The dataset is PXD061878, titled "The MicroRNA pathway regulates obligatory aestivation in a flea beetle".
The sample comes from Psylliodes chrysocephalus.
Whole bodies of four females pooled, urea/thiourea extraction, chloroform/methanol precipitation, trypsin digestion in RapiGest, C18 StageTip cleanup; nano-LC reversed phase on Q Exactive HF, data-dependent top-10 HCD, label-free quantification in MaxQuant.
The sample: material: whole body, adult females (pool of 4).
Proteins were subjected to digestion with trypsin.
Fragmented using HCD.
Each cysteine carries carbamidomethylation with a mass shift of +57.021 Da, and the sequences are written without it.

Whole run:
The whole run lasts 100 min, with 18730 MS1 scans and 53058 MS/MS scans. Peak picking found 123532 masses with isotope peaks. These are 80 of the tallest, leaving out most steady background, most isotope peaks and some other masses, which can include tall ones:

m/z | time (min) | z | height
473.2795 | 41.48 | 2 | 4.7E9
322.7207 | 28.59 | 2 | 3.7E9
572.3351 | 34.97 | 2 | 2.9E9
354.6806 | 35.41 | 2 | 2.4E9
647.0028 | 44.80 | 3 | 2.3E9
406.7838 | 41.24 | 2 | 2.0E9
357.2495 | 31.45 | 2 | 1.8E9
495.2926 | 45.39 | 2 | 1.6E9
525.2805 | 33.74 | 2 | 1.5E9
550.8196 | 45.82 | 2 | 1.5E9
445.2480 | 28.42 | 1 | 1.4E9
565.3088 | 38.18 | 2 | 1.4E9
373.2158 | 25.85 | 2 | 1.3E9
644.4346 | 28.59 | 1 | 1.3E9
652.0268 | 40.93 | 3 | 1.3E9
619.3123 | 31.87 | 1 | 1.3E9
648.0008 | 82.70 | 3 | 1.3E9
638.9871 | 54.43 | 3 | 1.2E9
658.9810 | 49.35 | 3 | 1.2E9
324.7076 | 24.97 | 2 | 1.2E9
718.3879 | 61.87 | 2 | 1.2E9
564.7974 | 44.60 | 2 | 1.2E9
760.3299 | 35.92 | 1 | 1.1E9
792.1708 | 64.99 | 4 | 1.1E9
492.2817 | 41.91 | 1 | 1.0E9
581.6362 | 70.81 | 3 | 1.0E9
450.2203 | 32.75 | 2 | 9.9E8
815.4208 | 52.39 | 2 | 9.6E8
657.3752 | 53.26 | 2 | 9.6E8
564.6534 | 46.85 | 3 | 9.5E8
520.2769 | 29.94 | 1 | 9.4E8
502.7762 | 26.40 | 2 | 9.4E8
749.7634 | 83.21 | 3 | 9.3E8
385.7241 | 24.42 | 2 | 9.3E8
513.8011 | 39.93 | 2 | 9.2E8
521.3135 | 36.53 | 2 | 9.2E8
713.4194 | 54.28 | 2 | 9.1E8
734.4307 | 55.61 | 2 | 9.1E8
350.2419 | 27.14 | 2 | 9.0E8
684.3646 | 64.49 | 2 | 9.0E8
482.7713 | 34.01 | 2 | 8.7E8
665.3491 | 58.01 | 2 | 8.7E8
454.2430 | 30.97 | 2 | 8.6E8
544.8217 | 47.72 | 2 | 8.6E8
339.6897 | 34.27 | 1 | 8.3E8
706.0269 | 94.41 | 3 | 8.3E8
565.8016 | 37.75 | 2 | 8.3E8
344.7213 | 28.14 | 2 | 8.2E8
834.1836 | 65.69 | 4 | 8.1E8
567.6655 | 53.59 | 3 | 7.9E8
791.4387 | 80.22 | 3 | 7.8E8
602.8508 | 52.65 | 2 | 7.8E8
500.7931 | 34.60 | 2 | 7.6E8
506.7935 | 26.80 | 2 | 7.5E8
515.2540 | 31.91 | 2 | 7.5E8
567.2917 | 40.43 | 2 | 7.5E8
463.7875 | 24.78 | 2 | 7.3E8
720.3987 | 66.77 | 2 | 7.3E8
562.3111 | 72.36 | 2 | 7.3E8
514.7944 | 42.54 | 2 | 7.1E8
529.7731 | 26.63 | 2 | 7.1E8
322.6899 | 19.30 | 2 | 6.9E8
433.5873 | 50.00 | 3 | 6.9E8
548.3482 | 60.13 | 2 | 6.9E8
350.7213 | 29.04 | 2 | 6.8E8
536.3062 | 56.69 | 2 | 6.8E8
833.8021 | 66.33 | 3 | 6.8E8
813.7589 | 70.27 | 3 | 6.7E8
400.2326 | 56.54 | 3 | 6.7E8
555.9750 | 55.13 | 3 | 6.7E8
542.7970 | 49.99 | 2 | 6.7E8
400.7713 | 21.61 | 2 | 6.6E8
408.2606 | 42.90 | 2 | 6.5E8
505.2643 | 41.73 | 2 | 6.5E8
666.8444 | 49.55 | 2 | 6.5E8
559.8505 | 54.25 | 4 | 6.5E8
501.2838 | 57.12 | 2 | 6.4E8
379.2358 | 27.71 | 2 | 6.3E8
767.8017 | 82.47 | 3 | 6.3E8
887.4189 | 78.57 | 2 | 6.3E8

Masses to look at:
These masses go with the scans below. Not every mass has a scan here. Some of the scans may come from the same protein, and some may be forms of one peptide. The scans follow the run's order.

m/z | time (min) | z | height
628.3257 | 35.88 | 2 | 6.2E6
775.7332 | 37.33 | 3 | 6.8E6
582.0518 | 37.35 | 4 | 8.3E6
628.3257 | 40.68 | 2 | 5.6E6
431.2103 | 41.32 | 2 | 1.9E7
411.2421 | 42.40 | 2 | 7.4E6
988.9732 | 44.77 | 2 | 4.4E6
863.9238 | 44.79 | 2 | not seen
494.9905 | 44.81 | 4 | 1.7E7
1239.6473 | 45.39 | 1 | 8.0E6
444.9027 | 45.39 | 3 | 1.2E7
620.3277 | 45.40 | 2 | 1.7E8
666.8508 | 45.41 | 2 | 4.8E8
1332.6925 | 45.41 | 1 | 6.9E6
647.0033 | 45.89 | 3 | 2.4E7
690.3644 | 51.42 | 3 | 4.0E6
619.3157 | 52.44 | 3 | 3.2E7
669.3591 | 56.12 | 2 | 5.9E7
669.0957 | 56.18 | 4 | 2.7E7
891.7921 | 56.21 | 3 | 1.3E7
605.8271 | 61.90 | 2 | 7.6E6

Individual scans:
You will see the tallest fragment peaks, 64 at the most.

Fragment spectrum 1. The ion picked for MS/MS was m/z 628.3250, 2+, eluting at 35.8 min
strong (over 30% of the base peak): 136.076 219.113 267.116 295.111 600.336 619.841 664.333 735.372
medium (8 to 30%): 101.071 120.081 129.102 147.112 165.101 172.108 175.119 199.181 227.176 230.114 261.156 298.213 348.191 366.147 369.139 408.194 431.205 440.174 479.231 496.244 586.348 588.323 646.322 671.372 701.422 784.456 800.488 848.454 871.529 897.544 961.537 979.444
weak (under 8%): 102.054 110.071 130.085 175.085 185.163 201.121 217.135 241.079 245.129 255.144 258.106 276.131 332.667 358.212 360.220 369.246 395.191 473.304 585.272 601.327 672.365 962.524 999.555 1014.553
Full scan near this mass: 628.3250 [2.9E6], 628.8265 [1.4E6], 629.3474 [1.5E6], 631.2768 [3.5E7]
Call: YMILAPATM[+15.9949]TK (secure, 99%)
Assigned peaks:
* 129.102 = y1-H2O
* 130.085 = y1-NH3
* 136.076 = Y immonium
* 147.112 = y1
* 199.181 = int(IL-CO)
* 227.176 = int(IL)
* 267.116 = a2
* 295.111 = b2
* 298.213 = int(ILA)
* 332.667 = y6++
* 395.191 = y3
* 408.194 = b3
* 496.244 = y4
* 600.336 = y6-CH4SO
* 646.322 = y6-H2O
* 664.333 = y6
* 671.372 = y7-CH4SO
* 735.372 = y7
* 784.456 = y8-CH4SO
* 848.454 = y8
* 897.544 = y9-CH4SO
* 961.537 = y9

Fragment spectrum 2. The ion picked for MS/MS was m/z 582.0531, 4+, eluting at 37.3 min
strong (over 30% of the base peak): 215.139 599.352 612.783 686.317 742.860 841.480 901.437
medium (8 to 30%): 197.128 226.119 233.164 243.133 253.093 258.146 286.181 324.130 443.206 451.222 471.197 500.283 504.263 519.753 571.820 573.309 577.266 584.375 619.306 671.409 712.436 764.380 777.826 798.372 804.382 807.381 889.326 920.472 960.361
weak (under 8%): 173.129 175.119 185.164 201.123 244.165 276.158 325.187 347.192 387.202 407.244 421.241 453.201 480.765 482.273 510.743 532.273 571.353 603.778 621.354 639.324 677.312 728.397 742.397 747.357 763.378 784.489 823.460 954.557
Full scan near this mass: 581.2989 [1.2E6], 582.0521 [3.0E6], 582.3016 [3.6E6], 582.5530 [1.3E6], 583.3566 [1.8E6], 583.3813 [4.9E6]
Call: GSNKLVIEIFADHPGQSGGAAEK (secure, 99%)
Assigned peaks:
* 215.139 = int(IE-CO)
* 243.133 = int(IE)
* 253.093 = int(DH)
* 258.146 = y2-H2O
* 276.158 = y2
* 324.130 = int(ADH)
* 347.192 = y3
* 387.202 = b4
* 421.241 = b8++
* 451.222 = y10++
* 471.197 = int(FADH)
* 482.273 = b5-H2O
* 500.283 = b5
* 510.743 = y11-H2O++
* 519.753 = y11++
* 532.273 = y6
* 571.353 = a6
* 577.266 = y12++
* 599.352 = b6
* 603.778 = y13-H2O++
* 612.783 = y13++
* 619.306 = y7
* 677.312 = y14-H2O++
* 686.317 = y14++
* 712.436 = b7
* 742.860 = y15++
* 747.357 = y8
* 798.372 = y16-H2O++
* 804.382 = y9
* 807.381 = y16++
* 823.460 = b8-H2O
* 841.480 = b8
* 901.437 = y10
* 954.557 = b9

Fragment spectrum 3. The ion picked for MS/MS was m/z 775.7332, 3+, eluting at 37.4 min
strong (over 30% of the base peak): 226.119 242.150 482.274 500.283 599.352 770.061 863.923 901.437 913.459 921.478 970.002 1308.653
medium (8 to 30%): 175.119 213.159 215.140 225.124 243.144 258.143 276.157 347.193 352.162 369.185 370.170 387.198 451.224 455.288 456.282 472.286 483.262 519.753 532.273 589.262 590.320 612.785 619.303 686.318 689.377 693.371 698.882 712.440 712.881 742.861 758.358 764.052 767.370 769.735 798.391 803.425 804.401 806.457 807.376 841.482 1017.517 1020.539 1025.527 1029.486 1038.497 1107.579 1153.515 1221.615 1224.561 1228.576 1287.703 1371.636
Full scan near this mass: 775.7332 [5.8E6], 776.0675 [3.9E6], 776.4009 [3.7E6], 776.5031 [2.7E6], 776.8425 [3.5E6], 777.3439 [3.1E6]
The same neutral mass as scan 2, in a different charge state and at about the same time. Shared peaks include that scan's y7, y10, y10++, y11++, y13++, y14++, y15++ and y16++.
Call: GSNKLVIEIFADHPGQSGGAAEK (secure, 99%)
Assigned peaks:
* 213.159 = int(LV)
* 243.144 = int(NK)
* 258.143 = y2-H2O
* 276.157 = y2
* 347.193 = y3
* 369.185 = b4-H2O
* 370.170 = b4-NH3
* 387.198 = b4
* 451.224 = y10++
* 455.288 = int(LVIE)
* 472.286 = a5
* 482.274 = b5-H2O
* 483.262 = b5-NH3
* 500.283 = b5
* 519.753 = y11++
* 532.273 = y6
* 599.352 = b6
* 612.785 = y13++
* 619.303 = y7
* 686.318 = y14++
* 712.440 = b7
* 712.881 = b13++
* 742.861 = y15++
* 769.735 = parent-H2O+++
* 770.061 = parent-NH3+++
* 807.376 = y16++
* 841.482 = b8
* 863.923 = y17++
* 901.437 = y10
* 913.459 = y18++
* 970.002 = y19++
* 1025.527 = b21++
* 1038.497 = y11
* 1153.515 = y12
* 1224.561 = y13
* 1287.703 = b12
* 1371.636 = y14
Likely interfering peptide: IQSNSVDIQINYR (2+, m/z 775.40): y1 175.119, b2 242.150, y5 693.371, y6 806.457, y7 921.478, y9 1107.579, y11 1308.653

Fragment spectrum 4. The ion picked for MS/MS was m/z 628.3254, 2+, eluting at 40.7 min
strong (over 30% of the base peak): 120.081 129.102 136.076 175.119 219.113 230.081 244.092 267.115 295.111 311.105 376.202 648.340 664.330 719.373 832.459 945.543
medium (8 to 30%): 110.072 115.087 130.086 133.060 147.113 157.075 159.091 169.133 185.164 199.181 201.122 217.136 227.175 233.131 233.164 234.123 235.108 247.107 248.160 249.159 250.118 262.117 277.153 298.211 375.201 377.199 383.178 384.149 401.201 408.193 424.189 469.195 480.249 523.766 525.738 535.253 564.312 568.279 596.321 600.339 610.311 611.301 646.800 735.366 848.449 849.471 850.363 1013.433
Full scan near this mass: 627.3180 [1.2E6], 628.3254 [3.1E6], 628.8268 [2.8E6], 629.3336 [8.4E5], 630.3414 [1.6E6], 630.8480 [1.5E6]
Call: YM[+15.9949]ILAPATMTK (secure, 99%)
Assigned peaks:
* 129.102 = y1-H2O
* 130.086 = y1-NH3
* 136.076 = Y immonium
* 147.113 = y1
* 247.107 = b2-CH4SO
* 248.160 = y2
* 298.211 = int(ILA)
* 311.105 = b2
* 424.189 = b3
* 480.249 = y4
* 596.321 = parent-CH4SO++
* 648.340 = y6
* 719.373 = y7
* 832.459 = y8
* 945.543 = y9

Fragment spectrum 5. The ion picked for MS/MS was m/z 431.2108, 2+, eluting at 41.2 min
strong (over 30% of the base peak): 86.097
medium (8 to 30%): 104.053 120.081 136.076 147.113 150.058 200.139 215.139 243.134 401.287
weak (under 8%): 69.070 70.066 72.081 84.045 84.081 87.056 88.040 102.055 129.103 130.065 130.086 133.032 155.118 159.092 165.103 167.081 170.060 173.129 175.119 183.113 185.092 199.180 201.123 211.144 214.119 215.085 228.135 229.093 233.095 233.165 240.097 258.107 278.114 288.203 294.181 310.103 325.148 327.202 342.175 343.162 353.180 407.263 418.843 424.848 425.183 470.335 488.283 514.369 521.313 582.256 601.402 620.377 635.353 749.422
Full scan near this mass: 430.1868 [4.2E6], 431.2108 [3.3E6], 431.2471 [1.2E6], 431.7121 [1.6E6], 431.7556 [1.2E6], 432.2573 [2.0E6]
Call: unidentified

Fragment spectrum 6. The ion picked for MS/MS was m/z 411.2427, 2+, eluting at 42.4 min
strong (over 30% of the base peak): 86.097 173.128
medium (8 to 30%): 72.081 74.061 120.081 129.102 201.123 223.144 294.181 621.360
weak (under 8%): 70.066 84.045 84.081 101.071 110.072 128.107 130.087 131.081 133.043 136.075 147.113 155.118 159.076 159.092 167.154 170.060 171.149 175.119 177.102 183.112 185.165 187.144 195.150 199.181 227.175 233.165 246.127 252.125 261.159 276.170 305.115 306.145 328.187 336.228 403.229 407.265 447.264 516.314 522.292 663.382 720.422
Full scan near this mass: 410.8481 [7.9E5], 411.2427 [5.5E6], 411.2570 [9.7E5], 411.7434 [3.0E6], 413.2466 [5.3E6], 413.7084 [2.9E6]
Call: TVVDLFK (secure, 99%)
Assigned peaks:
* 72.081 = V immonium
* 74.061 = a1
* 84.081 = K-NH3 immonium
* 86.097 = L/I immonium
* 120.081 = F immonium
* 129.102 = y1-H2O
* 130.087 = y1-NH3
* 147.113 = y1
* 173.128 = a2
* 183.112 = b2-H2O
* 201.123 = b2
* 233.165 = int(LF-CO)
* 261.159 = int(LF)
* 276.170 = y2-H2O
* 294.181 = y2
* 328.187 = int(VDL)
* 407.265 = y3
* 522.292 = y4
* 621.360 = y5
* 720.422 = y6

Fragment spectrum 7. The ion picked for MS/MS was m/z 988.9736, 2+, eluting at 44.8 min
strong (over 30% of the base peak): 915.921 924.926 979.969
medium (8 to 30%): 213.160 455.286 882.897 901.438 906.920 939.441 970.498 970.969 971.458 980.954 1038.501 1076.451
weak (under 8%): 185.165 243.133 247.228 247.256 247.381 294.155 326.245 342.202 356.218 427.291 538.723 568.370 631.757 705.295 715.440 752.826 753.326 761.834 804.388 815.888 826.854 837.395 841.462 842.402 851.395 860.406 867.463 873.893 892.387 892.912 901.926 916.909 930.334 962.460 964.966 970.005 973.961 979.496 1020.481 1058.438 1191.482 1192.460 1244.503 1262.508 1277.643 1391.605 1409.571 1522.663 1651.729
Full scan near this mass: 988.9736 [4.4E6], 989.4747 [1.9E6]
Against scan 3, this peptide measures about 348.25 Da lighter. Shared peaks include scan 3's y10 and y11. Moved by the same mass, divided by the ion's charge: that scan's b12 to 939.441 (b8 here), b21++ to 851.395 (b17++ here).
Call: LVIEIFADHPGQSGGAAEK with a calcium ion in place of two protons (+37.947 Da); the site is not settled (probable, 90%)
Assigned peaks:
* 185.165 = a2
* 213.160 = b2
* 243.133 = int(IE)
* 326.245 = b3
* 342.202 = int(VIE)
* 356.218 = int(IEI)
* 427.291 = a4
* 455.286 = b4
* 568.370 = b5
* 631.757 = y13++
* 705.295 = y14++
* 715.440 = b6
* 752.826 = y15-H2O++
* 753.326 = y15-NH3++
* 761.834 = y15++
* 804.388 = y9
* 815.888 = b16++
* 842.402 = b17-H2O++
* 851.395 = b17++
* 873.893 = y17-H2O++
* 882.897 = y17++
* 901.438 = y10
* 906.920 = b18-H2O++
* 915.921 = b18++
* 939.441 = b8
* 979.969 = parent-H2O++
* 1020.481 = y11-H2O
* 1038.501 = y11
* 1191.482 = y12
* 1244.503 = y13-H2O
* 1262.508 = y13
* 1409.571 = y14
* 1522.663 = y15

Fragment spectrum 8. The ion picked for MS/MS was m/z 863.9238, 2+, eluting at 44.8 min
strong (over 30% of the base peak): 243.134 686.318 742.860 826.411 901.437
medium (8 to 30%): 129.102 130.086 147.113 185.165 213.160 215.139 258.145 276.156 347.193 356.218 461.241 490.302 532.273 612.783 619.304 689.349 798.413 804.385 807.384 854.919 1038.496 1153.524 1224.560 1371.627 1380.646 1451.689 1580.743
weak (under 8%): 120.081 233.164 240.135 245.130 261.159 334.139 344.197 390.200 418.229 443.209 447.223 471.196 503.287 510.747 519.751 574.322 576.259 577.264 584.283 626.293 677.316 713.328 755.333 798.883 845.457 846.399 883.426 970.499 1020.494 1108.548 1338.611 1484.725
Compared with scan 3, the neutral mass is about 598.34 Da lighter. The peaks in common include that scan's y11++, y12, y13, y13++, y14, y14++, y15++ and y16++. Shifted by that mass: scan 3's b8 to 243.134 (b2 here), b12 to 689.349 (b6 here).
Call: IEIFADHPGQSGGAAEK (secure, 99%)
Assigned peaks:
* 120.081 = F immonium
* 129.102 = y1-H2O
* 130.086 = y1-NH3
* 147.113 = y1
* 215.139 = a2
* 233.164 = int(IF-CO)
* 243.134 = b2
* 258.145 = y2-H2O
* 261.159 = int(IF)
* 276.156 = y2
* 334.139 = int(FAD)
* 347.193 = y3
* 356.218 = b3
* 390.200 = int(EIF)
* 418.229 = y4
* 447.223 = int(IFAD)
* 461.241 = int(EIFA)
* 471.196 = int(FADH)
* 503.287 = b4
* 510.747 = y11-H2O++
* 519.751 = y11++
* 532.273 = y6
* 574.322 = b5
* 577.264 = y12++
* 612.783 = y13++
* 619.304 = y7
* 677.316 = y14-H2O++
* 686.318 = y14++
* 689.349 = b6
* 742.860 = y15++
* 798.413 = a7
* 804.385 = y9
* 807.384 = y16++
* 826.411 = b7
* 854.919 = parent-H2O++
* 883.426 = y10-H2O
* 901.437 = y10
* 1020.494 = y11-H2O
* 1038.496 = y11
* 1108.548 = b10
* 1153.524 = y12
* 1224.560 = y13
* 1371.627 = y14
* 1380.646 = b14
* 1451.689 = b15
* 1484.725 = y15
* 1580.743 = b16

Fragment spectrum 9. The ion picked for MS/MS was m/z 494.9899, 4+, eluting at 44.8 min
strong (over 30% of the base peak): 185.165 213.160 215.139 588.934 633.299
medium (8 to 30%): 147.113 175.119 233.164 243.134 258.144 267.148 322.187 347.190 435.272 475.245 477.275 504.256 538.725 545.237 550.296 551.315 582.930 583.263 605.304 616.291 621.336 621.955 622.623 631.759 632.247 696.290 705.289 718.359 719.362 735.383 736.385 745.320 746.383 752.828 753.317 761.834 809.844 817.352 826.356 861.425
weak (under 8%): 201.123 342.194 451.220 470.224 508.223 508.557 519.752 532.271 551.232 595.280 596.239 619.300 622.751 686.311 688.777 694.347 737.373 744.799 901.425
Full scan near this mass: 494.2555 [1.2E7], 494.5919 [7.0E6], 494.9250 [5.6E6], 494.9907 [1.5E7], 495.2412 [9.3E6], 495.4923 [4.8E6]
Same neutral mass as scan 7, in a different charge state and at about the same time. The peaks in common include that scan's b2, y10, y13++, y14++ and y15++.
Call: LVIEIFADHPGQSGGAAEK with a calcium ion in place of two protons (+37.947 Da); the site is not settled (probable, 90%)
Assigned peaks:
* 147.113 = y1
* 185.165 = a2
* 213.160 = b2
* 215.139 = int(IE-CO)
* 243.134 = int(IE)
* 258.144 = y2-H2O
* 347.190 = y3
* 451.220 = y10++
* 475.245 = y5
* 508.223 = y15+++
* 508.557 = y15+++ isotope
* 519.752 = y11++
* 532.271 = y6
* 551.232 = y16+++
* 588.934 = y17+++
* 596.239 = y12++
* 619.300 = y7
* 621.955 = y18+++
* 622.751 = y13-H2O++
* 631.759 = y13++
* 696.290 = y14-H2O++
* 705.289 = y14++
* 752.828 = y15-H2O++
* 753.317 = y15-NH3++
* 761.834 = y15++
* 817.352 = y16-H2O++
* 826.356 = y16++
* 901.425 = y10

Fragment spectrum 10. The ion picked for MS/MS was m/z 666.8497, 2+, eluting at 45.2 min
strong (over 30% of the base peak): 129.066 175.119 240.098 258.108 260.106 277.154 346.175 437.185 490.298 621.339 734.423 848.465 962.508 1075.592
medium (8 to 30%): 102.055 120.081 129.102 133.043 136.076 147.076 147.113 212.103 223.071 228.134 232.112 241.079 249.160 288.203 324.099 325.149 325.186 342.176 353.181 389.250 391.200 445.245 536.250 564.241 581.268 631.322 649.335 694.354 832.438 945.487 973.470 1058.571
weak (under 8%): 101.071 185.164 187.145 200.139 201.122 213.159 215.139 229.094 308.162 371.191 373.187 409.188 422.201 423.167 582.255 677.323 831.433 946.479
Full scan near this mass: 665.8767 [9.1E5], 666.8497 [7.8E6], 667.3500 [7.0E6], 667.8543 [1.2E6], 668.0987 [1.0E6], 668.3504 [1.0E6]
Call: EQLNNLMTTLR (secure, 99%)
Assigned peaks:
* 101.071 = Q immonium
* 102.055 = a1
* 175.119 = y1
* 187.145 = int(TL-CO)
* 200.139 = int(LN-CO)
* 215.139 = int(TL)
* 228.134 = int(LN)
* 229.094 = int(NN)
* 240.098 = b2-H2O
* 241.079 = b2-NH3
* 258.108 = b2
* 288.203 = y2
* 342.176 = int(LNN)
* 353.181 = b3-H2O
* 371.191 = b3
* 389.250 = y3
* 490.298 = y4
* 581.268 = b5-H2O
* 582.255 = b5-NH3
* 621.339 = y5
* 694.354 = b6-H2O
* 734.423 = y6
* 831.433 = y7-NH3
* 848.465 = y7
* 945.487 = y8-NH3
* 962.508 = y8
* 1058.571 = y9-NH3
* 1075.592 = y9

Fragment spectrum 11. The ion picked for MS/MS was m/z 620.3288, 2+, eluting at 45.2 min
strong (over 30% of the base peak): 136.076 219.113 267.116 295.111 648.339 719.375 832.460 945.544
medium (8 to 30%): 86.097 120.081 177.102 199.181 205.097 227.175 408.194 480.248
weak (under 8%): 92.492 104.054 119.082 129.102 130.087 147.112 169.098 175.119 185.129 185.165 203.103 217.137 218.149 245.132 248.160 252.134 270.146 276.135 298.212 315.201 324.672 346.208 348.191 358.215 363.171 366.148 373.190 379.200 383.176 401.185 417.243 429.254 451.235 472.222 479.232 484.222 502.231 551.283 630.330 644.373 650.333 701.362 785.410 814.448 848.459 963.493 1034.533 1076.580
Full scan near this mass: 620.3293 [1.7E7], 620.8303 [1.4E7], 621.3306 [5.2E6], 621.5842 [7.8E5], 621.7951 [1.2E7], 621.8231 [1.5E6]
Compared with scan 1, this peptide measures about 15.99 Da lighter. The peaks in common include scan 1's b2, b3 and y1. Shifted by that mass, divided by the ion's charge: that scan's y3 to 379.200, y4 to 480.248, y6 to 648.339, y6++ to 324.672, y7 to 719.375.
Call: YMILAPATMTK (secure, 99%)
Assigned peaks:
* 86.097 = L/I immonium
* 104.054 = M immonium
* 129.102 = y1-H2O
* 130.087 = y1-NH3
* 136.076 = Y immonium
* 147.112 = y1
* 169.098 = int(AP)
* 185.129 = int(LA)
* 199.181 = int(IL-CO)
* 217.137 = int(MI-CO)
* 227.175 = int(IL)
* 245.132 = int(MI)
* 248.160 = y2
* 252.134 = int(PAT-H2O)
* 267.116 = a2
* 270.146 = int(PAT)
* 295.111 = b2
* 298.212 = int(ILA)
* 324.672 = y6++
* 358.215 = int(MIL)
* 379.200 = y3
* 401.185 = int(PATM)
* 408.194 = b3
* 429.254 = int(MILA)
* 480.248 = y4
* 502.231 = int(PATMT)
* 551.283 = y5
* 630.330 = y6-H2O
* 648.339 = y6
* 701.362 = y7-H2O
* 719.375 = y7
* 814.448 = y8-H2O
* 832.460 = y8
* 945.544 = y9
* 1076.580 = y10

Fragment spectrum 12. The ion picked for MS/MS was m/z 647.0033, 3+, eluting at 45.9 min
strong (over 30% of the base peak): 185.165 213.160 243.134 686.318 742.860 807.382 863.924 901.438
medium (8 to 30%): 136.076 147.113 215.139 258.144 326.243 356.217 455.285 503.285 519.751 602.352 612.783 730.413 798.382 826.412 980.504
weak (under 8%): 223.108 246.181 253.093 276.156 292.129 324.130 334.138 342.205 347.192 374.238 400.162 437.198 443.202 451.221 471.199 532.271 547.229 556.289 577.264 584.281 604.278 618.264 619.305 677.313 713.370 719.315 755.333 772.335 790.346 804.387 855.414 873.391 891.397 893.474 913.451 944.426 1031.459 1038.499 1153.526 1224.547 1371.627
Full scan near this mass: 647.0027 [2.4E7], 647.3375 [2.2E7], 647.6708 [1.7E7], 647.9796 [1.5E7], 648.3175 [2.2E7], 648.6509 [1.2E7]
Compared with scan 9, this peptide measures about 37.94 Da lighter. Shared peaks include that scan's b2, y1, y3, y6, y7, y10, y10++ and y11++. Moved by the same mass, divided by the ion's charge: that scan's y12++ to 577.264, y13++ to 612.783, y14++ to 686.318, y15++ to 742.860, y16++ to 807.382.
Call: LVIEIFADHPGQSGGAAEK (secure, 99%)
Assigned peaks:
* 147.113 = y1
* 185.165 = a2
* 213.160 = b2
* 215.139 = int(IE-CO)
* 243.134 = int(IE)
* 253.093 = int(DH)
* 258.144 = y2-H2O
* 276.156 = y2
* 324.130 = int(ADH)
* 326.243 = b3
* 334.138 = int(FAD)
* 342.205 = int(VIE)
* 347.192 = y3
* 356.217 = int(IEI)
* 451.221 = y10++
* 455.285 = b4
* 471.199 = int(FADH)
* 503.285 = int(IEIF)
* 519.751 = y11++
* 532.271 = y6
* 577.264 = y12++
* 612.783 = y13++
* 619.305 = y7
* 677.313 = y14-H2O++
* 686.318 = y14++
* 742.860 = y15++
* 798.382 = y16-H2O++
* 804.387 = y9
* 807.382 = y16++
* 855.414 = y17-NH3++
* 863.924 = y17++
* 901.438 = y10
* 913.451 = y18++
* 1038.499 = y11
* 1153.526 = y12
* 1371.627 = y14

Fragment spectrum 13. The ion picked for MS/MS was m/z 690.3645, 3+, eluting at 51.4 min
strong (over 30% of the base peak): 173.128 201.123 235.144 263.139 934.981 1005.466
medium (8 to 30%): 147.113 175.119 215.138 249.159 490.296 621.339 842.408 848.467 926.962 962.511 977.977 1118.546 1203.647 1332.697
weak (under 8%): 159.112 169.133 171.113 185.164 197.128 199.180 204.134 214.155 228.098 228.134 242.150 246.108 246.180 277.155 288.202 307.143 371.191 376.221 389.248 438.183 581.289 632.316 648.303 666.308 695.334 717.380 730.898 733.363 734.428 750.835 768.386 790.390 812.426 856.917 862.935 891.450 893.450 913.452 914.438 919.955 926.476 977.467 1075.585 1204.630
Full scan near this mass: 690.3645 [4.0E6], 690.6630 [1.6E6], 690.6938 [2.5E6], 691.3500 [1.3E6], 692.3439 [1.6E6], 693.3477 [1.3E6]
Compared with scan 10, the neutral mass is about 736.39 Da heavier. The peaks in common include scan 10's y2, y3, y4, y5, y6, y7, y8 and y9.
Call: TVSSAYKEQLNNLMTTLR (secure, 99%)
Assigned peaks:
* 173.128 = a2
* 175.119 = y1
* 197.128 = int(TL-H2O)
* 201.123 = b2
* 214.155 = int(QL-CO)
* 215.138 = int(TL)
* 228.098 = int(SSA-H2O)
* 228.134 = int(LN)
* 242.150 = int(QL)
* 246.108 = int(SSA)
* 288.202 = y2
* 371.191 = int(EQL)
* 389.248 = y3
* 490.296 = y4
* 621.339 = y5
* 730.898 = y12++
* 734.428 = y6
* 790.390 = b14++
* 812.426 = y13++
* 848.467 = y7
* 891.450 = b16++
* 926.476 = y16-NH3++
* 934.981 = y16++
* 962.511 = y8
* 977.467 = b9-NH3
* 1075.585 = y9
* 1203.647 = y10
* 1332.697 = y11

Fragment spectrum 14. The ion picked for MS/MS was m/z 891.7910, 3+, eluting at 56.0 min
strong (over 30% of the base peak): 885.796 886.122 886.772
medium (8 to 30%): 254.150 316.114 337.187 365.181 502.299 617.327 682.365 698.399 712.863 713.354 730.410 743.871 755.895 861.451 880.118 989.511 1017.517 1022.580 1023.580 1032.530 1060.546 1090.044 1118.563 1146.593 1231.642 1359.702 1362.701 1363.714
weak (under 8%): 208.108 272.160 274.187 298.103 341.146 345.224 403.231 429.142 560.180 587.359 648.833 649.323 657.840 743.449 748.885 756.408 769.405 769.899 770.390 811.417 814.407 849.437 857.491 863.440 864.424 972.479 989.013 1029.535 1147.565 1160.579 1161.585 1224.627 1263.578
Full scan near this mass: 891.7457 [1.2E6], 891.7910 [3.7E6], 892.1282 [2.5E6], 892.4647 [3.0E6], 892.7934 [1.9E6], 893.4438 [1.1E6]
Call: QPGVIDSHLVMHQLTCNGVLEGIR (secure, 99%)
Assigned peaks:
* 208.108 = b2-H2O
* 254.150 = int(PGV)
* 345.224 = y3
* 365.181 = b4-NH3
* 587.359 = y5
* 648.833 = b12-H2O++
* 649.323 = b12-NH3++
* 657.840 = b12++
* 712.863 = b13-H2O++
* 713.354 = b13-NH3++
* 743.449 = y7
* 748.885 = y13++
* 769.405 = b14-H2O++
* 769.899 = b14-NH3++
* 814.407 = y14++
* 857.491 = y8
* 885.796 = parent-H2O+++
* 886.122 = parent-NH3+++
* 989.013 = y17++
* 1017.517 = y9
* 1029.535 = b10-NH3
* 1032.530 = y18++
* 1090.044 = y19++
* 1118.563 = y10
* 1146.593 = y20++
* 1160.579 = b11-NH3
* 1161.585 = b11-NH3 isotope
* 1224.627 = y22++
* 1231.642 = y11
* 1359.702 = y12

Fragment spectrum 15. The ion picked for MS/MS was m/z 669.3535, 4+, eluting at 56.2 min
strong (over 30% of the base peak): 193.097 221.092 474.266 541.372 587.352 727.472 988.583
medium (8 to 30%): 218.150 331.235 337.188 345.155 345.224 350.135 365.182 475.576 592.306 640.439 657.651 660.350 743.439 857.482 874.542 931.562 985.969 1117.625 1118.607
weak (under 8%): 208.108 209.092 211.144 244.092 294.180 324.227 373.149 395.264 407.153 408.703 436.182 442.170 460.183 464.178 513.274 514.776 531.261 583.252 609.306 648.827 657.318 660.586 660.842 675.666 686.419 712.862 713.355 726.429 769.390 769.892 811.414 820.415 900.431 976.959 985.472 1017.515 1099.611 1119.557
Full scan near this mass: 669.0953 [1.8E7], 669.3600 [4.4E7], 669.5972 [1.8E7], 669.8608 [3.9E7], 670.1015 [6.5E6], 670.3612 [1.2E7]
Call: QPGVIDSHLVMHQLTCNGVLEGIR at M+1 (probable, 85%)
Assigned peaks:
* 208.108 = b2-H2O
* 209.092 = b2-NH3
* 294.180 = y5++
* 345.224 = y3
* 365.182 = b4-NH3
* 408.703 = b8-H2O++
* 474.266 = y4
* 514.776 = b10-H2O++
* 587.352 = y5
* 592.306 = b6-H2O
* 648.827 = b12-H2O++
* 686.419 = y6
* 712.862 = b13-H2O++
* 713.355 = b13-NH3++
* 743.439 = y7
* 769.892 = b14-NH3++
* 820.415 = b15-NH3++
* 857.482 = y8
* 900.431 = b16-NH3++
* 985.472 = b18-H2O++
* 985.969 = b18-NH3++
* 1017.515 = y9

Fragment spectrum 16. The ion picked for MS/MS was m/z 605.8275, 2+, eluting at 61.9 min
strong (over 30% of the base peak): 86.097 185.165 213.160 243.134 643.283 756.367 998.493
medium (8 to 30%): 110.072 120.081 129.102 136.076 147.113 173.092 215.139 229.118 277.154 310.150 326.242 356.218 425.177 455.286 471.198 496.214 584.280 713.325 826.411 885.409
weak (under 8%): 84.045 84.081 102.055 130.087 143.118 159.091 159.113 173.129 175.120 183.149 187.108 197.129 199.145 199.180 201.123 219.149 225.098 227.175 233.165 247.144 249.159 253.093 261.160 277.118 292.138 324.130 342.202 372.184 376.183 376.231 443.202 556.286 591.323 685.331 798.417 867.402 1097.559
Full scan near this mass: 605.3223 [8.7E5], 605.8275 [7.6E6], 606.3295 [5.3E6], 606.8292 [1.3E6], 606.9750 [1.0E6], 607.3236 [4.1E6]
Compared with scan 12, this peptide measures about 728.35 Da lighter. Shared peaks include that scan's b2, b3 and b4. Moved by the same mass: that scan's y10 to 173.092 (y2 here), y11 to 310.150 (y3 here), y12 to 425.177 (y4 here), y14 to 643.283 (y6 here).
Call: LVIEIFADHPG (secure, 99%)
Assigned peaks:
* 84.045 = E-H2O immonium
* 86.097 = L/I immonium
* 102.055 = E immonium
* 110.072 = H immonium
* 120.081 = F immonium
* 173.092 = y2
* 185.165 = a2
* 213.160 = b2
* 215.139 = int(IE-CO)
* 225.098 = int(DH-CO)
* 233.165 = int(IF-CO)
* 243.134 = int(IE)
* 253.093 = int(DH)
* 261.160 = int(IF)
* 292.138 = y3-H2O
* 310.150 = y3
* 324.130 = int(ADH)
* 326.242 = b3
* 342.202 = int(VIE)
* 356.218 = int(IEI)
* 425.177 = y4
* 455.286 = b4
* 471.198 = int(FADH)
* 496.214 = y5
* 643.283 = y6
* 756.367 = y7
* 867.402 = y8-H2O
* 885.409 = y8
* 998.493 = y9
* 1097.559 = y10

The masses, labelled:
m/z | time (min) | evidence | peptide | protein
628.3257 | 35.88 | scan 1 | YMILAPATM[+15.9949]TK | Myosin heavy chain, muscle (A0A9P0CBR1)
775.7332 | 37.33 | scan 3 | GSNKLVIEIFADHPGQSGGAAEK | Myosin heavy chain, muscle (A0A9P0CBR1)
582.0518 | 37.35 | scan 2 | GSNKLVIEIFADHPGQSGGAAEK | Myosin heavy chain, muscle (A0A9P0CBR1)
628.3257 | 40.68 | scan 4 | YM[+15.9949]ILAPATMTK | Myosin heavy chain, muscle (A0A9P0CBR1)
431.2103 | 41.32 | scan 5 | unknown | -
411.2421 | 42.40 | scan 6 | TVVDLFK | Myosin heavy chain, muscle (A0A9P0CBR1)
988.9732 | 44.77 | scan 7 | LVIEIFADHPGQSGGAAEK plus a calcium ion in place of two protons (+37.947 Da), site not determined | Myosin heavy chain, muscle (A0A9P0CBR1)
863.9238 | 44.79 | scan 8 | IEIFADHPGQSGGAAEK | Myosin heavy chain, muscle (A0A9P0CBR1)
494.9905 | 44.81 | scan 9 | LVIEIFADHPGQSGGAAEK plus a calcium ion in place of two protons (+37.947 Da), site not determined | Myosin heavy chain, muscle (A0A9P0CBR1)
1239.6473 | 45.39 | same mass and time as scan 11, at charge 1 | YMILAPATMTK | Myosin heavy chain, muscle (A0A9P0CBR1)
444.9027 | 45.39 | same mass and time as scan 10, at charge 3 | EQLNNLMTTLR | Myosin heavy chain, muscle (A0A9P0CBR1)
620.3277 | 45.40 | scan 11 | YMILAPATMTK | Myosin heavy chain, muscle (A0A9P0CBR1)
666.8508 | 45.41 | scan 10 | EQLNNLMTTLR | Myosin heavy chain, muscle (A0A9P0CBR1)
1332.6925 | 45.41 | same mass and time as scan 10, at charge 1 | EQLNNLMTTLR | Myosin heavy chain, muscle (A0A9P0CBR1)
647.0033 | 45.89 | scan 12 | LVIEIFADHPGQSGGAAEK | Myosin heavy chain, muscle (A0A9P0CBR1)
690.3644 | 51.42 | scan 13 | TVSSAYKEQLNNLMTTLR | Myosin heavy chain, muscle (A0A9P0CBR1)
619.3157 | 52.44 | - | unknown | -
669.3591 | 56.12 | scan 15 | QPGVIDSHLVMHQLTCNGVLEGIR at M+1 | Myosin heavy chain, muscle (A0A9P0CBR1)
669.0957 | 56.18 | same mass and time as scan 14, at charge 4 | QPGVIDSHLVMHQLTCNGVLEGIR | Myosin heavy chain, muscle (A0A9P0CBR1)
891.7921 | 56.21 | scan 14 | QPGVIDSHLVMHQLTCNGVLEGIR | Myosin heavy chain, muscle (A0A9P0CBR1)
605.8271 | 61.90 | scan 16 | LVIEIFADHPG | Myosin heavy chain, muscle (A0A9P0CBR1)

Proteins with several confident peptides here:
- Scans 1, 2, 3, 4, 6, 7, 8, 9, 10, 11, 12, 13, 14, 15 and 16: 9 peptides of Myosin heavy chain, muscle (PSYICH_LOCUS1747, A0A9P0CBR1). These scans cover residues 604-610, 612-634, 645-662, 679-702 and 721-731 of its 1962 residues.